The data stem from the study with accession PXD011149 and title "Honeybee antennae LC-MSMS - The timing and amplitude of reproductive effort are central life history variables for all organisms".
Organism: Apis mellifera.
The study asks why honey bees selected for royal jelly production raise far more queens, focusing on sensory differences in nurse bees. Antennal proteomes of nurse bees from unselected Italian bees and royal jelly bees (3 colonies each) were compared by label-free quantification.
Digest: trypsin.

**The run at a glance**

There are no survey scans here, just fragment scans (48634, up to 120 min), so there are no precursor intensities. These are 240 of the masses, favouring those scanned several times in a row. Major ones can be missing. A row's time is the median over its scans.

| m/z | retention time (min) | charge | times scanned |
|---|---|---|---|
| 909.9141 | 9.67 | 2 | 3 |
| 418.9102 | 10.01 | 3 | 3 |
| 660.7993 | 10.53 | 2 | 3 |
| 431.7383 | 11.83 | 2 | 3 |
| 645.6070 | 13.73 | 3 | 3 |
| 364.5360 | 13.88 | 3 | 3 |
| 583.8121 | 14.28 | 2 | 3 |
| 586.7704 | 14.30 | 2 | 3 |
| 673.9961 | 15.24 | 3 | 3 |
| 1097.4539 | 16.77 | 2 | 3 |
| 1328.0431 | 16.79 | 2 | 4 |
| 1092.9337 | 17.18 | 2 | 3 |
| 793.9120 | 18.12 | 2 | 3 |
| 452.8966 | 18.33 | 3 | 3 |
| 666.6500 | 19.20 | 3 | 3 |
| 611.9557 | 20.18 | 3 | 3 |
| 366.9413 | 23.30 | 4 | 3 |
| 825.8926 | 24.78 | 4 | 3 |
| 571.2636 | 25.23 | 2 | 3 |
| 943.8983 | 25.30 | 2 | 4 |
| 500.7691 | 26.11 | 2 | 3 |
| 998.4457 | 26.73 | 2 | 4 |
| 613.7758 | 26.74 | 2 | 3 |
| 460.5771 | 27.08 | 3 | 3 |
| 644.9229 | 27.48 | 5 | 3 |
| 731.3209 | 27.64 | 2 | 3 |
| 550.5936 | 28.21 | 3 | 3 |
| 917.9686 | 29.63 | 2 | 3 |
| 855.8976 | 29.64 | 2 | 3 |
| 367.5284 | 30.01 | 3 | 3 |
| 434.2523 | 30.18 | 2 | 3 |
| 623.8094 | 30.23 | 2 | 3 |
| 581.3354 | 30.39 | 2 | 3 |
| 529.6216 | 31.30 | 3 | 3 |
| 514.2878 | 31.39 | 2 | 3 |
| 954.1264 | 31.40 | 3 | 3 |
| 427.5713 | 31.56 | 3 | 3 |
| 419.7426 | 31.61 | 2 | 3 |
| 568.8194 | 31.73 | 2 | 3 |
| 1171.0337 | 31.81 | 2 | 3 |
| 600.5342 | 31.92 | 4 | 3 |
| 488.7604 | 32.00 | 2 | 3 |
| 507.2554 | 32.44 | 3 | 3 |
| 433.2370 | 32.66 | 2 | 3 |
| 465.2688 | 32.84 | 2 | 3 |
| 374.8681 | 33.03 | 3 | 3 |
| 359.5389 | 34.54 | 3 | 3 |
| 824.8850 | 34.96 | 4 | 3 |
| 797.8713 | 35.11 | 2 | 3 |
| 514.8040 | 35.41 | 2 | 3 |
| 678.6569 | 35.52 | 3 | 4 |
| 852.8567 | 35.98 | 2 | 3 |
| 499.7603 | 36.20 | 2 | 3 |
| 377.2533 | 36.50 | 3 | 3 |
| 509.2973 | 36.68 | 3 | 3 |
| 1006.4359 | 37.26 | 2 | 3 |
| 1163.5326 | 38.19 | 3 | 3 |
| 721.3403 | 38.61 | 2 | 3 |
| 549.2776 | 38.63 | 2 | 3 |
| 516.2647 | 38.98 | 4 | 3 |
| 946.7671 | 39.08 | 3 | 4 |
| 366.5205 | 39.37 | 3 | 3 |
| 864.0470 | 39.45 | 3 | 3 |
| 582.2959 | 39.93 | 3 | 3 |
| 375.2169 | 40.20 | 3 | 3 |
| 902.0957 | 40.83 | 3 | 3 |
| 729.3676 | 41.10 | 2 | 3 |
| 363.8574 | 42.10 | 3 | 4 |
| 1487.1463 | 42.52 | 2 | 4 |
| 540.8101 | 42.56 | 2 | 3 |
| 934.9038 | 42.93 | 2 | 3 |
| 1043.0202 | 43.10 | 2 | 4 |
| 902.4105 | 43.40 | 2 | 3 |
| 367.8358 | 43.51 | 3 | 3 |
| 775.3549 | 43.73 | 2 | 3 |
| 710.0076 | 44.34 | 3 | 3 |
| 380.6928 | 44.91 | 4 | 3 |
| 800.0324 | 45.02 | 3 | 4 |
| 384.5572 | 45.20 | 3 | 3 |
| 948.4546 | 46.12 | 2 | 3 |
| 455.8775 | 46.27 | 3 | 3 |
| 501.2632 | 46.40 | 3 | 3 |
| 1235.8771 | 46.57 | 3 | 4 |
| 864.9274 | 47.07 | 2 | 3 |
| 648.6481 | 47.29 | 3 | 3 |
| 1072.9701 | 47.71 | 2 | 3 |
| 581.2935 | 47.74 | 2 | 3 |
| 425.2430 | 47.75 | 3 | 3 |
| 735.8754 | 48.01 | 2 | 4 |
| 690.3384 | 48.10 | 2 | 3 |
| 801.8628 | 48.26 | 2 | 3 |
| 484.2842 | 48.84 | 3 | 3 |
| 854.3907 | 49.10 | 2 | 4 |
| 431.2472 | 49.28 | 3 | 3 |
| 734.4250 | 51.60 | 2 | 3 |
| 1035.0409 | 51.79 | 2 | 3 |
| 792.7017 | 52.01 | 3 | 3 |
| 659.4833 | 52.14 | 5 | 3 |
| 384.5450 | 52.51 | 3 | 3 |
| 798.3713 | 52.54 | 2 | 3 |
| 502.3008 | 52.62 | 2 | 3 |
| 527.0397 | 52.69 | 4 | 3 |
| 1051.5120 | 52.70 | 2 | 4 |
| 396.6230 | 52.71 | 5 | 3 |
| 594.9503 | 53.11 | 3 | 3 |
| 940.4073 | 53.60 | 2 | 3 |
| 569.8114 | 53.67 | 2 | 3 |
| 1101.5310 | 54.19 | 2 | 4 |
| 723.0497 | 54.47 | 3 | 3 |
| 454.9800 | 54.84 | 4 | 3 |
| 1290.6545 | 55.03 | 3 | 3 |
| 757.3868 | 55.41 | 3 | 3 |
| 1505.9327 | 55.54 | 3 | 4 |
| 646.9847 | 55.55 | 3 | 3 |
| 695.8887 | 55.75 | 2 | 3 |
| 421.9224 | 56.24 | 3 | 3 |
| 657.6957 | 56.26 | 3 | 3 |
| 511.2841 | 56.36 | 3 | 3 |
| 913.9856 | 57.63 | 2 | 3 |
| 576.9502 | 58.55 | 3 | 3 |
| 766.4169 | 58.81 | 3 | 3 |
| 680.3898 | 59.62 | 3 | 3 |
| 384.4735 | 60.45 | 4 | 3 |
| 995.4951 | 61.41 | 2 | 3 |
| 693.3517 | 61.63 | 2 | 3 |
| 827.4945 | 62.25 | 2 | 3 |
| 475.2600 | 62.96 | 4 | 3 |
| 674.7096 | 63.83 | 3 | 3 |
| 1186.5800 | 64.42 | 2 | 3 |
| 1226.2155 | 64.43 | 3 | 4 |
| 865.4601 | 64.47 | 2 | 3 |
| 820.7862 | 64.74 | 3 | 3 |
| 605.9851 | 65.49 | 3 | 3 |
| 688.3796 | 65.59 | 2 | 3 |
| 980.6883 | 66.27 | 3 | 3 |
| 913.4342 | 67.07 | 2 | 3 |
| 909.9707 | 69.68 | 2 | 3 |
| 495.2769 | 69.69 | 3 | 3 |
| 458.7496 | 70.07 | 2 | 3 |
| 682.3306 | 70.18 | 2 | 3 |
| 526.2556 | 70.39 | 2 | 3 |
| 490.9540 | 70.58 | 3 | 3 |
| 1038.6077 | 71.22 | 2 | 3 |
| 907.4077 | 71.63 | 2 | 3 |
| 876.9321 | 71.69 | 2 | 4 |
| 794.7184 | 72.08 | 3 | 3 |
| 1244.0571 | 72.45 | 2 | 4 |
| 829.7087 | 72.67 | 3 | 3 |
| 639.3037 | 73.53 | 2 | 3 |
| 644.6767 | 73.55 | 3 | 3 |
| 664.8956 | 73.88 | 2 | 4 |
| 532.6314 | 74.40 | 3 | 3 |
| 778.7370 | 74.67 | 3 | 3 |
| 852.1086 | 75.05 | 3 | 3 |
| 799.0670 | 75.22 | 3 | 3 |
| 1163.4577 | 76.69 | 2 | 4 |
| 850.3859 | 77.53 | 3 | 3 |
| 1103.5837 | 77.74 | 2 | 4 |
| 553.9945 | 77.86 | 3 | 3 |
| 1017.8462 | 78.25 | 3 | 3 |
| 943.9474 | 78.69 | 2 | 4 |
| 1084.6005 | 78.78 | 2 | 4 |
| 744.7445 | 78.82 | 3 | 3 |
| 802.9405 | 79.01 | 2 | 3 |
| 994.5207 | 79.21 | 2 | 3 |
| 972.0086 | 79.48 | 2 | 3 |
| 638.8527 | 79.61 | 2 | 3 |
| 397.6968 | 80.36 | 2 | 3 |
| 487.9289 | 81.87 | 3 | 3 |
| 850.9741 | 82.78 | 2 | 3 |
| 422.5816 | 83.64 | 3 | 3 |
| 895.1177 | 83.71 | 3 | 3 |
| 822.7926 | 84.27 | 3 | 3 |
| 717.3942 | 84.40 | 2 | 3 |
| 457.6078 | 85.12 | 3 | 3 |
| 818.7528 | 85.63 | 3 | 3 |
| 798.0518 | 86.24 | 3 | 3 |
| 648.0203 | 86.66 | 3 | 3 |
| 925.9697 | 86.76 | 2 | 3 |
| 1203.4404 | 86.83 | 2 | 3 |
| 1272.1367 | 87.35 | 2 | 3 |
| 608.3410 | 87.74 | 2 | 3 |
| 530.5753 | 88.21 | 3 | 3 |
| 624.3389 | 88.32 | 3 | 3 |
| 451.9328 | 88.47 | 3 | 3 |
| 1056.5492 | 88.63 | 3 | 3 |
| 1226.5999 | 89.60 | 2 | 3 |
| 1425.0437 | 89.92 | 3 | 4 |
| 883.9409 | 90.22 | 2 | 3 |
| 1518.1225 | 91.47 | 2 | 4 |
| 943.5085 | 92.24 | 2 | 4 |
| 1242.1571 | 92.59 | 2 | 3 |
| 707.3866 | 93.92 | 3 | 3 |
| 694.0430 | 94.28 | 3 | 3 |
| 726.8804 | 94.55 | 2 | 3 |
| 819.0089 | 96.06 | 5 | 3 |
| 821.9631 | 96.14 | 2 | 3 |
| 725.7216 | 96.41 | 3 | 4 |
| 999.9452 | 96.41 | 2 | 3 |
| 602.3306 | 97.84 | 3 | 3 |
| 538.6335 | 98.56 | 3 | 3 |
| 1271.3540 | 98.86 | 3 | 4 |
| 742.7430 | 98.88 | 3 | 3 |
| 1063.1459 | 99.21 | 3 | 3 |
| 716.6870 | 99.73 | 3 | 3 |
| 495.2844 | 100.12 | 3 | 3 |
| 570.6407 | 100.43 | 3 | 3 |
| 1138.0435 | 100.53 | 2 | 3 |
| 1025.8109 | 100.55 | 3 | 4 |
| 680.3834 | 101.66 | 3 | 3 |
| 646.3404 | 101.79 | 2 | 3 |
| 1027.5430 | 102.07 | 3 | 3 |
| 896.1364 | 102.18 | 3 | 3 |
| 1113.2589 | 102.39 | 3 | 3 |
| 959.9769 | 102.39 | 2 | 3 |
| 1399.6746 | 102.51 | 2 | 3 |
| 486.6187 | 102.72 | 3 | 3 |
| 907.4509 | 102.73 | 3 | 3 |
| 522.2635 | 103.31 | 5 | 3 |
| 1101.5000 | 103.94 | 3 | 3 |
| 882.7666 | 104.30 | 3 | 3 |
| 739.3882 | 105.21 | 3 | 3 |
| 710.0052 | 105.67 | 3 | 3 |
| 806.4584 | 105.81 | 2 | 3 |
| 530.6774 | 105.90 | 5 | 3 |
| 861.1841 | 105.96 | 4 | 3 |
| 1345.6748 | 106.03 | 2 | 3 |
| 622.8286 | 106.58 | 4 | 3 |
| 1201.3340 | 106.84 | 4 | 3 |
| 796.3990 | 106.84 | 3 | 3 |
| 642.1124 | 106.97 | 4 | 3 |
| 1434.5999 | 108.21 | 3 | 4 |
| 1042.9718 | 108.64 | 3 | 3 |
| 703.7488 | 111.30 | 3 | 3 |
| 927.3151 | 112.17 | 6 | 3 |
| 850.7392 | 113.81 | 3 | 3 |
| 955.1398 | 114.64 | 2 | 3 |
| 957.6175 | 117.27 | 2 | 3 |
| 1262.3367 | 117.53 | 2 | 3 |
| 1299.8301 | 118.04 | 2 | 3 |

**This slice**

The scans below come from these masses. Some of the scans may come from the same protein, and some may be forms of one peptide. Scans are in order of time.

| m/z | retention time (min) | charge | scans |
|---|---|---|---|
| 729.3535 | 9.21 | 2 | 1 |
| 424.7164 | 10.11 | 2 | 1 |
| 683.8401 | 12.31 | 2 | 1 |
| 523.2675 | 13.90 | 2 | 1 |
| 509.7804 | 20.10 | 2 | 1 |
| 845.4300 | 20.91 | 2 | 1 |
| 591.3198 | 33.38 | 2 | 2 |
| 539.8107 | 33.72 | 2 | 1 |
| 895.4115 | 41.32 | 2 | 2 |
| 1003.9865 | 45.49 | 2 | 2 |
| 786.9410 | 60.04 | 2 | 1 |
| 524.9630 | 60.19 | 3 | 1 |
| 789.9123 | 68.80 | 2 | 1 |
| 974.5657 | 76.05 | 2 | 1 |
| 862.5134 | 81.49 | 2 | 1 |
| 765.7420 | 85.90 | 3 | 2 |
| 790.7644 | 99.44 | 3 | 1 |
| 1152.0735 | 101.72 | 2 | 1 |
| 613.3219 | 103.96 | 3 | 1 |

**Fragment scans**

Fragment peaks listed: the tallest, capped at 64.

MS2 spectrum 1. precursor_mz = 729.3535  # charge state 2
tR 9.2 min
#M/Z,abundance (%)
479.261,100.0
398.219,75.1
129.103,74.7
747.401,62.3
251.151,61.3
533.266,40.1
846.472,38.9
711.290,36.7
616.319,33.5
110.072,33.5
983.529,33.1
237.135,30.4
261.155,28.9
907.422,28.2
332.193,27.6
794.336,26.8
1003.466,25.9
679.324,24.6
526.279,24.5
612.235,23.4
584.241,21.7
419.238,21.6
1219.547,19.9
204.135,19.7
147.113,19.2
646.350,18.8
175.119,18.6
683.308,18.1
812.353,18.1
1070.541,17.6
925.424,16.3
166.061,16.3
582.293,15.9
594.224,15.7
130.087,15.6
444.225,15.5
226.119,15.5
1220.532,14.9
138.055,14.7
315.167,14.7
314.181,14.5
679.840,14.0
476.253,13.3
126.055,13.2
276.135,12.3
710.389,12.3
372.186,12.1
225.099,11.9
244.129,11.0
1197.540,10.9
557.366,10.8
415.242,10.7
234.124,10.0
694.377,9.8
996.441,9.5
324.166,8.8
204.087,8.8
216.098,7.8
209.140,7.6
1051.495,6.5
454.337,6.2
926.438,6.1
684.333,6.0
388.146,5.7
Call: GDNTSHVTIGSQNK (almost certain, 99%)
Protein: Uncharacterized protein LOC551566 (LOC551566, A0A7M7L9E6)
Matched peaks: {"imm(H)": 110.072, "y1-H2O": 129.103, "y1-NH3": 130.087, "y1": 147.113, "y2-NH3": 244.129, "y2": 261.155, "int(SHV)": 324.166, "y3-NH3": 372.186, "b4": 388.146, "y4": 476.253, "y5": 533.266, "a6": 584.241, "b6-H2O": 594.224, "b6": 612.235, "y6": 646.350, "y7": 747.401, "b8-H2O": 794.336, "b8": 812.353, "y8": 846.472, "b9-H2O": 907.422, "b9": 925.424, "y9": 983.529, "b11-H2O": 1051.495, "y10": 1070.541, "b12": 1197.540}

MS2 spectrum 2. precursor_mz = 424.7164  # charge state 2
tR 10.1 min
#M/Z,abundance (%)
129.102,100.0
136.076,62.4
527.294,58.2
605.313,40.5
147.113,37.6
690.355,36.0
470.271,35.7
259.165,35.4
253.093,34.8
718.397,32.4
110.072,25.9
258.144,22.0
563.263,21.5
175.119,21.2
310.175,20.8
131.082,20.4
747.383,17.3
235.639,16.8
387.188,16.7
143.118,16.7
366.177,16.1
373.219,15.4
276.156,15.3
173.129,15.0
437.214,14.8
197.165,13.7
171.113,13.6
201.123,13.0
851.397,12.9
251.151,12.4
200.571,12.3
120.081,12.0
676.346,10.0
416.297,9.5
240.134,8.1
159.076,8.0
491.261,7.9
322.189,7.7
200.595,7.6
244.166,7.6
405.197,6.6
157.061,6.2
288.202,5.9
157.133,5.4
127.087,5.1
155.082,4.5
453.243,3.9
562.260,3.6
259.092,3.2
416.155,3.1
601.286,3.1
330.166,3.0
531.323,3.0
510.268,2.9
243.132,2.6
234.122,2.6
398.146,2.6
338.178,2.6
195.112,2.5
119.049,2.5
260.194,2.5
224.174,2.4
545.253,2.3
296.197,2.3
Call: SAYGPPTR (highly likely, 85%)
Protein: Serine-arginine protein 55 isoform X15 (LOC408309, A0A7M7LS47)
Matched peaks: {"a2": 131.082, "imm(Y)": 136.076, "b2": 159.076, "y1": 175.119, "y4++": 235.639, "y3": 373.219, "y4-NH3": 453.243, "y4": 470.271, "y5-NH3": 510.268, "y5": 527.294, "y6": 690.355}

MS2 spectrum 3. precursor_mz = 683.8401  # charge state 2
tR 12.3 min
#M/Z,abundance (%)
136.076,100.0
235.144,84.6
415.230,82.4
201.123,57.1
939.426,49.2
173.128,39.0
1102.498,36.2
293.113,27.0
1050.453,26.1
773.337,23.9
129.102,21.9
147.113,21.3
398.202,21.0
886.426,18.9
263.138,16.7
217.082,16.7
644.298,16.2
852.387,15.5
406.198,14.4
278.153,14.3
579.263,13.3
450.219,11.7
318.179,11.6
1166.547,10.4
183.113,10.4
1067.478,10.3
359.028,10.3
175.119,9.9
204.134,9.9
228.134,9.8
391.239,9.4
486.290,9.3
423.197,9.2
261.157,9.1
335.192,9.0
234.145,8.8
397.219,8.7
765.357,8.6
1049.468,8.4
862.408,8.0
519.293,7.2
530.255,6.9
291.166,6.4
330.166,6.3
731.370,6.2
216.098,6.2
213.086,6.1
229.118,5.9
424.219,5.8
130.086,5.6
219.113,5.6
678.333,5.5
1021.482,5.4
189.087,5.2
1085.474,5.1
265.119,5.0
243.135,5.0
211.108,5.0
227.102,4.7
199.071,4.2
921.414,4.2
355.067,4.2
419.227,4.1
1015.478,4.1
Call: SLVQSSSVEDTSK (almost certain, 99%)
Protein: Uncharacterized protein LOC551566 (LOC551566, A0A7M7L9E6)
Matched peaks: {"y1-H2O": 129.102, "y1-NH3": 130.086, "y1": 147.113, "a2": 173.128, "b2-H2O": 183.113, "b2": 201.123, "y2": 234.145, "y3": 335.192, "y4": 450.219, "y5": 579.263, "y6": 678.333, "y7": 765.357, "y8": 852.387, "y9-H2O": 921.414, "y9": 939.426, "y10-H2O": 1049.468, "y10-NH3": 1050.453, "y10": 1067.478, "y11": 1166.547}
Probably co-isolated: YVSEIENDPNGK (2+), giving y2 204.134, b2 263.138, y3 318.179, y4 415.230, y5 530.255, y6 644.298, y7 773.337, y8 886.426, y10 1102.498

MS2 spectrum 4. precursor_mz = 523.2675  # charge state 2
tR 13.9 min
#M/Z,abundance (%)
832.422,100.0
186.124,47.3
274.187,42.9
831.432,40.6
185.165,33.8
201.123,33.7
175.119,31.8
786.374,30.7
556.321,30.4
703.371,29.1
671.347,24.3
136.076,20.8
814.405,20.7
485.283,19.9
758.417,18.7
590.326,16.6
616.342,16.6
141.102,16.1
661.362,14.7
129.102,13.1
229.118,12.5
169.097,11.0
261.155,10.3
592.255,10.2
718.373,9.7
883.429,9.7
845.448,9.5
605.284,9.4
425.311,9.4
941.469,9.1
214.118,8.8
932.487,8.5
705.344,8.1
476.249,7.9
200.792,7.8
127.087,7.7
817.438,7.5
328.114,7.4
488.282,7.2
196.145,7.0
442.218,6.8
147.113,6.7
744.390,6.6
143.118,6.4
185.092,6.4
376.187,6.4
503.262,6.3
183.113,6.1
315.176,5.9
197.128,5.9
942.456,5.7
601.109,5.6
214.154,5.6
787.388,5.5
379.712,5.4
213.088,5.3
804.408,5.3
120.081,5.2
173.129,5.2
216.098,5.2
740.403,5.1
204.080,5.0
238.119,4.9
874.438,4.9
Call: NVESINDVR (almost certain, 99%)
Protein: WD repeat, SAM and U-box domain-containing protein 1 (LOC411805, A0A7M7R5C0)
Matched peaks: {"y1": 175.119, "a2": 186.124, "b2": 214.118, "y2": 274.187, "y4": 503.262, "y5": 616.342, "y6": 703.371, "y7-H2O": 814.405, "y7": 832.422}
Probably co-isolated: YPDDAPNVR (2+), giving y4 485.283, y5 556.321, y6 671.347, y7 786.374, y8 883.429

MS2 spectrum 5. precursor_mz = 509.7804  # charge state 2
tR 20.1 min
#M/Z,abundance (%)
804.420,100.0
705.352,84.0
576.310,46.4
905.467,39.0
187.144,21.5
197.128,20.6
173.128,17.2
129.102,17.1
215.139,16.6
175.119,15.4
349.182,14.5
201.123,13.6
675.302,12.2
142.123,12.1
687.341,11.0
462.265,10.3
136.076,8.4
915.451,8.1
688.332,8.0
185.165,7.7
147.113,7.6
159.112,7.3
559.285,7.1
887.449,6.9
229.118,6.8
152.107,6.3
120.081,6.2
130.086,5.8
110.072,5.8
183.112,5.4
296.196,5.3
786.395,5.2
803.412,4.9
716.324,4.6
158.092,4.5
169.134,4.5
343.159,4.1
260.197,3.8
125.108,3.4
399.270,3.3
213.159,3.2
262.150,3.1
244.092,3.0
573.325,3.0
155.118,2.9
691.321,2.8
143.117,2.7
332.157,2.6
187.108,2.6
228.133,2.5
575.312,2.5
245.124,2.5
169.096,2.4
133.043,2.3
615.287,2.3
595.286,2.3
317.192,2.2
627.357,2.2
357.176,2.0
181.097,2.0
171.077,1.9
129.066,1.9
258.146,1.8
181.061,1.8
Call: LTVENLSSR (almost certain, 99%)
Protein: Serine-arginine protein 55 isoform X15 (LOC408309, A0A7M7LS47)
Matched peaks: {"y1-NH3": 158.092, "int(TV-CO)": 173.128, "y1": 175.119, "int(TV-H2O)": 183.112, "a2": 187.144, "b2-H2O": 197.128, "int(TV)": 201.123, "b2": 215.139, "int(NL)": 228.133, "int(VE)": 229.118, "int(EN)": 244.092, "y2-NH3": 245.124, "y2": 262.150, "b3-H2O": 296.196, "y3-NH3": 332.157, "int(VEN)": 343.159, "y3": 349.182, "int(ENL)": 357.176, "y4": 462.265, "y5-NH3": 559.285, "y5": 576.310, "y6-H2O": 687.341, "y6": 705.352, "y7": 804.420, "y8-H2O": 887.449, "y8": 905.467}

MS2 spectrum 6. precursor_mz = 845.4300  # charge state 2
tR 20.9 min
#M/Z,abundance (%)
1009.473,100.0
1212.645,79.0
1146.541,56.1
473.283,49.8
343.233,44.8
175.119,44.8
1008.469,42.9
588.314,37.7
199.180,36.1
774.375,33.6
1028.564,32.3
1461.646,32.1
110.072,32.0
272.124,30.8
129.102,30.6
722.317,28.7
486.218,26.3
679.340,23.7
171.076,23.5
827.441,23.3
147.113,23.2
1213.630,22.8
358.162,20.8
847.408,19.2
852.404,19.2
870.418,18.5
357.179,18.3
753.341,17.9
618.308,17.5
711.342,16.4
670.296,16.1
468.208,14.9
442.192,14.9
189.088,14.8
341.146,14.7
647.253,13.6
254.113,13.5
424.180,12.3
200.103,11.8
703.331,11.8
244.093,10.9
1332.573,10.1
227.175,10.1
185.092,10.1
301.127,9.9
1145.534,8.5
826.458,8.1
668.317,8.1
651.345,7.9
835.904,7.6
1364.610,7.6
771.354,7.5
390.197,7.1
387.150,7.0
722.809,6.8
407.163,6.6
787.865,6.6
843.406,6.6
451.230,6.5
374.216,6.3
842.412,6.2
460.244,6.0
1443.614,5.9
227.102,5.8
Call: TSTSTPSPSSDVTVPVK (highly likely, 90%)
Protein: Uncharacterized protein LOC551566 (LOC551566, A0A7M7L9E6)
Matched peaks: {"y1-H2O": 129.102, "y1": 147.113, "b2-H2O": 171.076, "b2": 189.088, "b3-H2O": 272.124, "y3": 343.233, "int(PSSD)": 387.150, "int(PSSDV)": 486.218, "y8-H2O": 826.458, "y8-NH3": 827.441, "y10": 1028.564, "y12": 1212.645}

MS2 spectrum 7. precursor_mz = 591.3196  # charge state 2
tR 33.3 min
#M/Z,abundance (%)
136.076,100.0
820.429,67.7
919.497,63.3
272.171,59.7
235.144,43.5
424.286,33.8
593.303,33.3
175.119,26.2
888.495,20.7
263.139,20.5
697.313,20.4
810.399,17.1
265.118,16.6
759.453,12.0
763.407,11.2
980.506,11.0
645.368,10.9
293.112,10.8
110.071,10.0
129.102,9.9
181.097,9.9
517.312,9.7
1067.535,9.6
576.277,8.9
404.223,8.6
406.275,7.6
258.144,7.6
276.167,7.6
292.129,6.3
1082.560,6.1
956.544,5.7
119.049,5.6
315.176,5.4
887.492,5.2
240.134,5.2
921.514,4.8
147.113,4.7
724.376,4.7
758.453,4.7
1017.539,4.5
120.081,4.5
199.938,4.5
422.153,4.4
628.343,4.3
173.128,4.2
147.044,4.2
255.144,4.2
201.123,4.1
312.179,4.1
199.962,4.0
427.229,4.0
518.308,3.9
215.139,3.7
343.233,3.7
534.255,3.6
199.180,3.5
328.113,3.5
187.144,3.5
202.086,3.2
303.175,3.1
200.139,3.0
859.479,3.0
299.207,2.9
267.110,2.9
Call: VYVGGLPYGTR (almost certain, 99%)
Protein: Serine-arginine protein 55 isoform X15 (LOC408309, A0A7M7LS47)
Matched peaks: {"imm(Y)": 136.076, "y1": 175.119, "a2": 235.144, "b2": 263.139, "y2": 276.167, "y3-H2O": 315.176, "y5-NH3": 576.277, "y5": 593.303, "y7": 763.407, "y8": 820.429, "y9": 919.497, "y10": 1082.560}
Probably co-isolated: YEELQITAGR (2+), giving b2 293.112, y3 303.175, y4 404.223, b3 422.153, y5 517.312, y6 645.368, y7 758.453, y8 887.492

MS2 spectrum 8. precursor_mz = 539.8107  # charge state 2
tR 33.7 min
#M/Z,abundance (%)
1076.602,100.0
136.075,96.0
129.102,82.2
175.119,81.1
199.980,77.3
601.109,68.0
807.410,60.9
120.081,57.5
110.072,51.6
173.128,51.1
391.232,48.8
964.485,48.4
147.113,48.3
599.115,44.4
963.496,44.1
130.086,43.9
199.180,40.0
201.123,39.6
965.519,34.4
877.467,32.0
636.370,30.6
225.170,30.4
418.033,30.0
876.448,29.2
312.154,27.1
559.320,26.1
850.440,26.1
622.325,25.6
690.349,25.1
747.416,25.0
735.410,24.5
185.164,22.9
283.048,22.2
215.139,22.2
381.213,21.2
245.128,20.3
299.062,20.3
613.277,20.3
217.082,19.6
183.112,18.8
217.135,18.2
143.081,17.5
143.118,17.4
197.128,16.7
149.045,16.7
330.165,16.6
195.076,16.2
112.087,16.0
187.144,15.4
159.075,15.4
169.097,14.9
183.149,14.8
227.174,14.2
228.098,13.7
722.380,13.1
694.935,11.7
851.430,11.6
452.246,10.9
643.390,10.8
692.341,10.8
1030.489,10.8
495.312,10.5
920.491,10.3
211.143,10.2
Call: ISEIALAYAK (almost certain, 99%)
Protein: Delta-aminolevulinic acid dehydratase (413708, A0A7M7GSZ8)
Matched peaks: {"y1-H2O": 129.102, "y1-NH3": 130.086, "imm(Y)": 136.075, "y1": 147.113, "a2": 173.128, "b2-H2O": 183.112, "b2": 201.123, "b3-H2O": 312.154, "b3": 330.165, "y3": 381.213, "y4": 452.246, "y6": 636.370}

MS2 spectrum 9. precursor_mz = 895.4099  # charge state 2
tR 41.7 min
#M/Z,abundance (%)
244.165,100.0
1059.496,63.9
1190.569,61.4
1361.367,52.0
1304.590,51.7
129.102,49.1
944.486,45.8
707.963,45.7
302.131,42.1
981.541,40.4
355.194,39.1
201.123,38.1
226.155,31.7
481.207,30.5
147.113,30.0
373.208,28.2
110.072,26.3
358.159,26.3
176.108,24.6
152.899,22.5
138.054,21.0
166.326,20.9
Call: LDEQNMDIDETIEPK (almost certain, 99%)
Protein: Uncharacterized protein LOC551566 (LOC551566, A0A7M7L9E6)
Matched peaks: {"y1-H2O": 129.102, "y1": 147.113, "a2": 201.123, "y2-H2O": 226.155, "y2": 244.165, "y3-H2O": 355.194, "b3": 358.159, "y3": 373.208, "y8": 944.486, "y10": 1190.569, "y11": 1304.590}

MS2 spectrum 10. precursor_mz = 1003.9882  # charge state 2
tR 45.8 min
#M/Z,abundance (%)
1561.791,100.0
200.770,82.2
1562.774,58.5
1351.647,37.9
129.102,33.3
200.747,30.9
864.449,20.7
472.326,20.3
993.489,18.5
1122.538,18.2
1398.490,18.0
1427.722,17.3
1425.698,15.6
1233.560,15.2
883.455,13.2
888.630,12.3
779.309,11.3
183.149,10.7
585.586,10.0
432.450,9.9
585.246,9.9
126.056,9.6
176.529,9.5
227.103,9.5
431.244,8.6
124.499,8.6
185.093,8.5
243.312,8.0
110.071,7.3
Call: ETSQPLTQEEYNDIAIR (highly likely, 90%)
Protein: Ubiquitin carboxyl-terminal hydrolase 47 (408911, A0A7M7SNS8)
Matched peaks: {"y4": 472.326, "y7": 864.449, "y8": 993.489, "y9": 1122.538, "y10-NH3": 1233.560, "y11": 1351.647, "y13": 1561.791}

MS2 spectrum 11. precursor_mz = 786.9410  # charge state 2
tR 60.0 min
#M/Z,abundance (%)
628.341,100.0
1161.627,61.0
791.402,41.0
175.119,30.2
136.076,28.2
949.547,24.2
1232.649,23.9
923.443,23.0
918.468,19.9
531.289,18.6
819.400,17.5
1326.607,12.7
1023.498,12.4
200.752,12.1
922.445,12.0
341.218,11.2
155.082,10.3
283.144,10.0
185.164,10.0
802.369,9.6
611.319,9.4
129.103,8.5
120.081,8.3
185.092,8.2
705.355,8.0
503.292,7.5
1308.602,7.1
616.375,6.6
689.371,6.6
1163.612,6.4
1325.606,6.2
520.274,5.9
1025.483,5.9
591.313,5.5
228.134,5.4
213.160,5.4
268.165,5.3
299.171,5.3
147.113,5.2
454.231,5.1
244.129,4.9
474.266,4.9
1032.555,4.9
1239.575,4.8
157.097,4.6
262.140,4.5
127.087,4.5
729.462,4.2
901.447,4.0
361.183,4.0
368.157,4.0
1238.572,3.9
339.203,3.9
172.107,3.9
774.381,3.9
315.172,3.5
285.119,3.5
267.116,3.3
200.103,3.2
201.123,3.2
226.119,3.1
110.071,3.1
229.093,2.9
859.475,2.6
Call: IVQAPDGYIIGITGR (almost certain, 99%)
Protein: Tripeptidyl-peptidase 2 (LOC412055, A0A7M7GTV7)
Matched peaks: {"imm(Y)": 136.076, "y1": 175.119, "a2": 185.164, "b2": 213.160, "int(VQA)": 299.171, "b3": 341.218, "y5": 503.292, "y6": 616.375, "y7": 729.462, "y9": 949.547, "y11": 1161.627, "y12": 1232.649}
Probably co-isolated: KDLYANNVLSGGTTMYPGIADR (3+), giving b2 244.129, y3 361.183, y4 474.266, b4 520.274, y5 531.289, b5 591.313, y6 628.341, b6 705.355, y7 791.402, b7 819.400, b8 918.468, y8 922.445, y9 1023.498, y13 1325.606

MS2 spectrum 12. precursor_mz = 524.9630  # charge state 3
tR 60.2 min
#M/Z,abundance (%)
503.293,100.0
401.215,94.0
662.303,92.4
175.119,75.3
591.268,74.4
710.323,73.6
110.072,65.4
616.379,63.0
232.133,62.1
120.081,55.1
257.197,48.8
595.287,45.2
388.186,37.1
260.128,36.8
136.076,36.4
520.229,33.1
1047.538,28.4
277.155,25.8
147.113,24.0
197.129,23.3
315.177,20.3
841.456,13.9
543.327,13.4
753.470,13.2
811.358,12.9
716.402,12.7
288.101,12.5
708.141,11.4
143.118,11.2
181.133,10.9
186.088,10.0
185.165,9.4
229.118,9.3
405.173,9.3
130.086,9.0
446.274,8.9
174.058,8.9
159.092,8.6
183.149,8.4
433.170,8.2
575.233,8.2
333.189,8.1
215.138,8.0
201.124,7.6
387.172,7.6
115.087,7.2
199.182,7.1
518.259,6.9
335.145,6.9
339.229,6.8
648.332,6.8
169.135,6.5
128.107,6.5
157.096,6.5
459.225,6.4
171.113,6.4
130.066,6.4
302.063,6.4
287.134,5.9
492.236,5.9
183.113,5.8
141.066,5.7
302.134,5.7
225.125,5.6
The same neutral mass as scan 11, in a different charge state and at about the same time. The peaks in common include that scan's y1, y5 and y6.
Call: IVQAPDGYIIGITGR (highly likely, 90%)
Protein: Tripeptidyl-peptidase 2 (LOC412055, A0A7M7GTV7)
Matched peaks: {"imm(Y)": 136.076, "y1": 175.119, "a2": 185.165, "y3-H2O": 315.177, "y3": 333.189, "int(PDGY)": 433.170, "y4": 446.274, "y5": 503.293, "y6": 616.379}

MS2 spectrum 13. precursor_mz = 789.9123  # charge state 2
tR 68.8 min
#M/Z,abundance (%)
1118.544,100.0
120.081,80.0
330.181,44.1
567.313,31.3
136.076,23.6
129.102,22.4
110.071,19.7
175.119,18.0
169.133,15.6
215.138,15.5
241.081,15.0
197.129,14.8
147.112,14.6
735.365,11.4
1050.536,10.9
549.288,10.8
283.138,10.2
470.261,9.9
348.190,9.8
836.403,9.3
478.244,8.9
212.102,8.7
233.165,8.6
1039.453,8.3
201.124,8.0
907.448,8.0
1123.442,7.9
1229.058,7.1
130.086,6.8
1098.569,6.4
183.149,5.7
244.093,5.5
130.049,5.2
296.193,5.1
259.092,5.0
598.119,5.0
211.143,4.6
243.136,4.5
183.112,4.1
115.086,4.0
Call: LSFLPNATWAETTK (almost certain, 99%)
Protein: Ubiquitin carboxyl-terminal hydrolase 47 (408911, A0A7M7SNS8)
Matched peaks: {"imm(F)": 120.081, "y1-H2O": 129.102, "y1-NH3": 130.086, "y1": 147.112, "b2-H2O": 183.112, "int(LP-CO)": 183.149, "b2": 201.124, "int(LP)": 211.143, "int(PN)": 212.102, "int(PNA)": 283.138, "b3-H2O": 330.181, "b3": 348.190, "y4": 478.244, "y5": 549.288, "y6": 735.365, "y7": 836.403, "y8": 907.448, "y10": 1118.544}

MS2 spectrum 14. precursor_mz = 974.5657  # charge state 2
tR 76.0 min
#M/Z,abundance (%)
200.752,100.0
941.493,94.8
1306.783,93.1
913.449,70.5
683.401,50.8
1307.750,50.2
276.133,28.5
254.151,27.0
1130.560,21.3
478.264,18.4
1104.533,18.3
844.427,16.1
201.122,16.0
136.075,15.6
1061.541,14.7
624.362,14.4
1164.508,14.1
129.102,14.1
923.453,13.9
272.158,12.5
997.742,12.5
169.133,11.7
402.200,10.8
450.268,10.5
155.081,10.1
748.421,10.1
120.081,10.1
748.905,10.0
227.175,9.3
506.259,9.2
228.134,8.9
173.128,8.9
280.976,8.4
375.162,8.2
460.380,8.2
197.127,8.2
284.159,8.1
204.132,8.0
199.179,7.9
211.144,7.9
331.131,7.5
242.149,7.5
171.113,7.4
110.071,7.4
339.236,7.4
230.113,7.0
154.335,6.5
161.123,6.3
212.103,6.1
Call: GPVFQIPVTVVQPQTLPK (less likely, 30%)
Protein: Tripeptidyl-peptidase 2 (LOC412055, A0A7M7GTV7), if the peptide is right
Matched peaks: {"imm(F)": 120.081, "y1-H2O": 129.102, "b2": 155.081, "b3": 254.151, "y3-H2O": 339.236, "b6-H2O": 624.362, "y6": 683.401, "y12": 1306.783}

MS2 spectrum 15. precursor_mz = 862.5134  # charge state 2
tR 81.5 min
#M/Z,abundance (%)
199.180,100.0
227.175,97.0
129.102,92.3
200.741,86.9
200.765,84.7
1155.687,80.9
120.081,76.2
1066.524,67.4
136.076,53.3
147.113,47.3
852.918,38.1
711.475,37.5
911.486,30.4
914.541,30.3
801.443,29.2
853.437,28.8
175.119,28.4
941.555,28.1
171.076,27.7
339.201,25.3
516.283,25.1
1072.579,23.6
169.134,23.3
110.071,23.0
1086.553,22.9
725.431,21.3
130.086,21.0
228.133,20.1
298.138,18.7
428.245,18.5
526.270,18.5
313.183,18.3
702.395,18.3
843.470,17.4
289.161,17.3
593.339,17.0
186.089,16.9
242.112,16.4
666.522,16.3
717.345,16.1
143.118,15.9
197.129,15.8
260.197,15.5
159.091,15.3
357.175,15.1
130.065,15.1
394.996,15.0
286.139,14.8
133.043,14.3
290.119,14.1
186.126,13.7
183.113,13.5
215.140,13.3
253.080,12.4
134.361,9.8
Call: IIENVTLTEPLQILK (highly likely, 90%)
Protein: Uncharacterized protein LOC551566 (LOC551566, A0A7M7L9E6)
Matched peaks: {"y1-H2O": 129.102, "y1-NH3": 130.086, "y1": 147.113, "a2": 199.180, "b2": 227.175, "y2": 260.197, "int(PLQ)": 339.201, "int(IEN)": 357.175, "y6": 711.475, "y10": 1155.687}

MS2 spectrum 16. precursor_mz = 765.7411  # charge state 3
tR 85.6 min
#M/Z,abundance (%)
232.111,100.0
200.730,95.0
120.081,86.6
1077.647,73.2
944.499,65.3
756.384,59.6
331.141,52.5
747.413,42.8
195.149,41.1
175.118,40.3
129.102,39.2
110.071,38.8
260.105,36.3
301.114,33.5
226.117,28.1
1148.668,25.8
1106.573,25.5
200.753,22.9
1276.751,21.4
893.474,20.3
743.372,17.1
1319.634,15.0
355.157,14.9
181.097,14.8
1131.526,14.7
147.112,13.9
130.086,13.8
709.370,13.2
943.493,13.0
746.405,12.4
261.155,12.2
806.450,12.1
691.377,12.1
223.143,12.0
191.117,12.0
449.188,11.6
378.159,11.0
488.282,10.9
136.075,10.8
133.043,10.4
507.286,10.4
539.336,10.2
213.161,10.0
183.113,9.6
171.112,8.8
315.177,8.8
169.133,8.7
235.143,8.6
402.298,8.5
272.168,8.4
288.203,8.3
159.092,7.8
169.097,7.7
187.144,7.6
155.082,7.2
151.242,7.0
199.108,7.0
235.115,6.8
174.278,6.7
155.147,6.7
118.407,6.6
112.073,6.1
Call: C(cam)VAFQDINAQAPVHFLVIPR (highly likely, 90%)
Protein: Histidine triad nucleotide-binding protein 1 (LOC102656183, A0A7M7LM05)
Matched peaks: {"imm(H)": 110.071, "imm(F)": 120.081, "a1": 133.043, "y1": 175.118, "a2": 232.111, "b2": 260.105, "y2": 272.168, "b3": 331.141, "y9++": 539.336, "y9": 1077.647, "y10": 1148.668, "y11": 1276.751}

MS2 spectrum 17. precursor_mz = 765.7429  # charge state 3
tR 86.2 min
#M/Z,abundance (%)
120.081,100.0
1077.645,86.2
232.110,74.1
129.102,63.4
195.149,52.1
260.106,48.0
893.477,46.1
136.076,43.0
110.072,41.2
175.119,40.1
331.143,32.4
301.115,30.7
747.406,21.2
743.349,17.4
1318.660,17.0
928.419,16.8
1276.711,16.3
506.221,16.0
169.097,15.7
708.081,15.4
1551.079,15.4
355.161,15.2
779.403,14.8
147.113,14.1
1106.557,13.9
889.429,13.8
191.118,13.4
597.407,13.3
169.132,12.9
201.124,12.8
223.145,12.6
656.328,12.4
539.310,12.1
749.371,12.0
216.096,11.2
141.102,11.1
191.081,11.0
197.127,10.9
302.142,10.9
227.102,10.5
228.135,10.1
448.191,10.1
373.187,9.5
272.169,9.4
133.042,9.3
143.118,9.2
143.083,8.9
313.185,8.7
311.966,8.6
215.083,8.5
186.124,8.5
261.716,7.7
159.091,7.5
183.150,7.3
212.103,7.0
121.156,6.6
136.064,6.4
Same precursor as scan 16. The peaks in common include that scan's b2, b3, y1, y2 and y9.
Call: C(cam)VAFQDINAQAPVHFLVIPR (highly likely, 90%)
Protein: Histidine triad nucleotide-binding protein 1 (LOC102656183, A0A7M7LM05)
Matched peaks: {"imm(H)": 110.072, "imm(F)": 120.081, "a1": 133.042, "y1": 175.119, "a2": 232.110, "b2": 260.106, "y2": 272.169, "b3": 331.143, "y5": 597.407, "y9": 1077.645}

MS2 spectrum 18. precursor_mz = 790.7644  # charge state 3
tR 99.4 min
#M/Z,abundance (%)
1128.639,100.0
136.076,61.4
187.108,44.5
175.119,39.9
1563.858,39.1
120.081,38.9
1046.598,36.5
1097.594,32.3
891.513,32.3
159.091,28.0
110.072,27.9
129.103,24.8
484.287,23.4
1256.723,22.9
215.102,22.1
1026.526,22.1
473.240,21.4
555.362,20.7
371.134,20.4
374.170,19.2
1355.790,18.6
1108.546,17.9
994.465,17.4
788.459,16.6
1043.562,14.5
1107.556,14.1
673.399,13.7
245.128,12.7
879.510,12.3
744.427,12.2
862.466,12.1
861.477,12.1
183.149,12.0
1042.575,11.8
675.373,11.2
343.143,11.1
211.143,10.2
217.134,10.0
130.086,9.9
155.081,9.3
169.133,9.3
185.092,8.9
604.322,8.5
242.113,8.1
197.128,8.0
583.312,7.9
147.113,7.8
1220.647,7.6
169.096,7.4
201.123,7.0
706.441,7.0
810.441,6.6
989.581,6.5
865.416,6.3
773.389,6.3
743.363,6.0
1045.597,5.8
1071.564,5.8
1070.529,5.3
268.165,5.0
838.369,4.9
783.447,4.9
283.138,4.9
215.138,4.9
Call: DVAEGADMLIVKPGLPYLDVVR (highly likely, 85%)
Protein: Delta-aminolevulinic acid dehydratase (413708, A0A7M7GSZ8)
Matched peaks: {"imm(Y)": 136.076, "y1": 175.119, "a2": 187.108, "b2": 215.102, "int(PGL)": 268.165, "int(DMLI)": 473.240, "y7": 861.477, "y10": 1128.639, "y11": 1256.723, "y12": 1355.790}

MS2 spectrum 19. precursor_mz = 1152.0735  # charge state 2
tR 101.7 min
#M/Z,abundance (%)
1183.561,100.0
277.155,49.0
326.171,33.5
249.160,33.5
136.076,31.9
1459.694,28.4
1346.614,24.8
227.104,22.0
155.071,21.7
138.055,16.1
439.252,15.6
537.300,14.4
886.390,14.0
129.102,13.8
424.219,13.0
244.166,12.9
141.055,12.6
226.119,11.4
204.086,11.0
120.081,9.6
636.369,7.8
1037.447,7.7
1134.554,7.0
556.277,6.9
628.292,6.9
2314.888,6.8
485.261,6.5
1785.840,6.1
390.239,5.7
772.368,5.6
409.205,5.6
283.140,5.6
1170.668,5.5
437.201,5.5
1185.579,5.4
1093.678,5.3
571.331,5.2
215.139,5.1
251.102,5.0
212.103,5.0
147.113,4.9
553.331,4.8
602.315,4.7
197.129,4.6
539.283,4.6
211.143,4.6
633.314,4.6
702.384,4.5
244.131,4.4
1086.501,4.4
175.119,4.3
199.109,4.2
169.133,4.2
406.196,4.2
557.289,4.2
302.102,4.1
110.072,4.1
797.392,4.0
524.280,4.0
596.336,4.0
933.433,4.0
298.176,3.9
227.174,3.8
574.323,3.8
Call: LYIEPEVLYPSINTDFFDK (almost certain, 99%)
Protein: Alpha-1,3/1,6-mannosyltransferase ALG2 (551972, A0A7M7TFT2)
Matched peaks: {"imm(F)": 120.081, "y1-H2O": 129.102, "imm(Y)": 136.076, "y1": 147.113, "int(EP-CO)": 199.109, "int(EP)": 227.104, "y2-H2O": 244.131, "a2": 249.160, "b2": 277.155, "int(PSI)": 298.176, "int(PEV)": 326.171, "b3": 390.239, "int(YIE)": 406.196, "y3": 409.205, "int(PEVL)": 439.252, "y4": 556.277, "int(PEVLY)": 602.315, "int(PSINTD)": 628.292, "y7": 886.390, "y9": 1086.501, "y10": 1183.561, "y11": 1346.614, "y12": 1459.694}

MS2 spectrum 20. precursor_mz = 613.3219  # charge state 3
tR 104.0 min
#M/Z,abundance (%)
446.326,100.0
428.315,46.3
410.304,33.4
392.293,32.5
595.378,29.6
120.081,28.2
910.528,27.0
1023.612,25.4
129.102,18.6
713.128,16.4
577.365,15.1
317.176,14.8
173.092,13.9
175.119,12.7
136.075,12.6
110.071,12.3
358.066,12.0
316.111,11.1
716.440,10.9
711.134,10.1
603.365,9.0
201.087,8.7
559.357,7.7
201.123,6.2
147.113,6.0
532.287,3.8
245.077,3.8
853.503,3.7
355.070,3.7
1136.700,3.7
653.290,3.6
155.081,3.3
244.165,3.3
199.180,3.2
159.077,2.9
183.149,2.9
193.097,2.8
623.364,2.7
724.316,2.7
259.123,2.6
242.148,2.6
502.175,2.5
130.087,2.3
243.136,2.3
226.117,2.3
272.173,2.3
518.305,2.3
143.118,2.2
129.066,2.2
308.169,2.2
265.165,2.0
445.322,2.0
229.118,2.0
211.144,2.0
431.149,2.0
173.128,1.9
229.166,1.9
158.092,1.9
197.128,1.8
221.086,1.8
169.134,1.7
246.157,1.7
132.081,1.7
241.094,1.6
Call: AEDADEALLGHLMLIAR (almost certain, 99%)
Protein: Histidine triad nucleotide-binding protein 1 (LOC102656183, A0A7M7LM05)
Matched peaks: {"imm(H)": 110.071, "y1-NH3": 158.092, "a2": 173.092, "y1": 175.119, "b2": 201.087, "y2": 246.157, "int(LGH)": 308.169, "b3": 316.111, "b5": 502.175, "y5": 603.365, "y6": 716.440, "y7": 853.503, "y8": 910.528, "y9": 1023.612, "y10": 1136.700}

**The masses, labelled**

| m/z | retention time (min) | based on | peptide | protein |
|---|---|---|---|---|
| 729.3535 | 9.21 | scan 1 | GDNTSHVTIGSQNK | Uncharacterized protein LOC551566 (A0A7M7L9E6) |
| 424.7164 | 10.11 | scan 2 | SAYGPPTR | Serine-arginine protein 55 isoform X15 (A0A7M7LS47) |
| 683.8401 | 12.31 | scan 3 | SLVQSSSVEDTSK | Uncharacterized protein LOC551566 (A0A7M7L9E6) |
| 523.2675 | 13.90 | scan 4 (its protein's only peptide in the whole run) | NVESINDVR | WD repeat, SAM and U-box domain-containing protein 1 (A0A7M7R5C0) (rests on one peptide) |
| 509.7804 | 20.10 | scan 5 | LTVENLSSR | Serine-arginine protein 55 isoform X15 (A0A7M7LS47) |
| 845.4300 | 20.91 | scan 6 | TSTSTPSPSSDVTVPVK | Uncharacterized protein LOC551566 (A0A7M7L9E6) |
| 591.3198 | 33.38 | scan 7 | VYVGGLPYGTR | Serine-arginine protein 55 isoform X15 (A0A7M7LS47) |
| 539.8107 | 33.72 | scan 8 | ISEIALAYAK | Delta-aminolevulinic acid dehydratase (A0A7M7GSZ8) |
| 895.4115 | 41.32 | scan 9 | LDEQNMDIDETIEPK | Uncharacterized protein LOC551566 (A0A7M7L9E6) |
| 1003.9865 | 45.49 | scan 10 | ETSQPLTQEEYNDIAIR | Ubiquitin carboxyl-terminal hydrolase 47 (A0A7M7SNS8) |
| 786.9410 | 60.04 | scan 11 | IVQAPDGYIIGITGR | Tripeptidyl-peptidase 2 (A0A7M7GTV7) |
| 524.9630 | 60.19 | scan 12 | IVQAPDGYIIGITGR | Tripeptidyl-peptidase 2 (A0A7M7GTV7) |
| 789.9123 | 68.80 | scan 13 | LSFLPNATWAETTK | Ubiquitin carboxyl-terminal hydrolase 47 (A0A7M7SNS8) |
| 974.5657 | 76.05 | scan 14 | GPVFQIPVTVVQPQTLPK (only a guess) | Tripeptidyl-peptidase 2 (A0A7M7GTV7), if the peptide is right |
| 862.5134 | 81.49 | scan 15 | IIENVTLTEPLQILK | Uncharacterized protein LOC551566 (A0A7M7L9E6) |
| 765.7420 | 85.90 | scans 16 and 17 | C(cam)VAFQDINAQAPVHFLVIPR | Histidine triad nucleotide-binding protein 1 (A0A7M7LM05) |
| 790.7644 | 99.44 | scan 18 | DVAEGADMLIVKPGLPYLDVVR | Delta-aminolevulinic acid dehydratase (A0A7M7GSZ8) |
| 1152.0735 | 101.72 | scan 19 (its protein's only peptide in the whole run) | LYIEPEVLYPSINTDFFDK | Alpha-1,3/1,6-mannosyltransferase ALG2 (A0A7M7TFT2) (rests on one peptide) |
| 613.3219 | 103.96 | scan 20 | AEDADEALLGHLMLIAR | Histidine triad nucleotide-binding protein 1 (A0A7M7LM05) |

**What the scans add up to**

- Scans 1, 3, 6, 9 and 15: 5 peptides of Uncharacterized protein LOC551566 (LOC551566, A0A7M7L9E6). These scans cover residues 1274-1286, 1301-1317, 1324-1338, 2497-2510 and 2627-2641 of its 3128 residues.
- Scans 2, 5 and 7: 3 peptides of Serine-arginine protein 55 isoform X15 (LOC408309, A0A7M7LS47). These scans cover residues 6-16, 97-104 and 109-117 of its 353 residues.
- Scans 8 and 18: 2 peptides of Delta-aminolevulinic acid dehydratase (413708, A0A7M7GSZ8). These scans cover residues 170-179 and 261-282 of its 353 residues.
- Scans 10 and 13: 2 peptides of Ubiquitin carboxyl-terminal hydrolase 47 (408911, A0A7M7SNS8). These scans cover residues 618-631 and 1237-1253 of its 1282 residues.
- Scans 16, 17 and 20: 2 peptides of Histidine triad nucleotide-binding protein 1 (LOC102656183, A0A7M7LM05). These scans cover residues 69-88 and 97-113 of its 157 residues.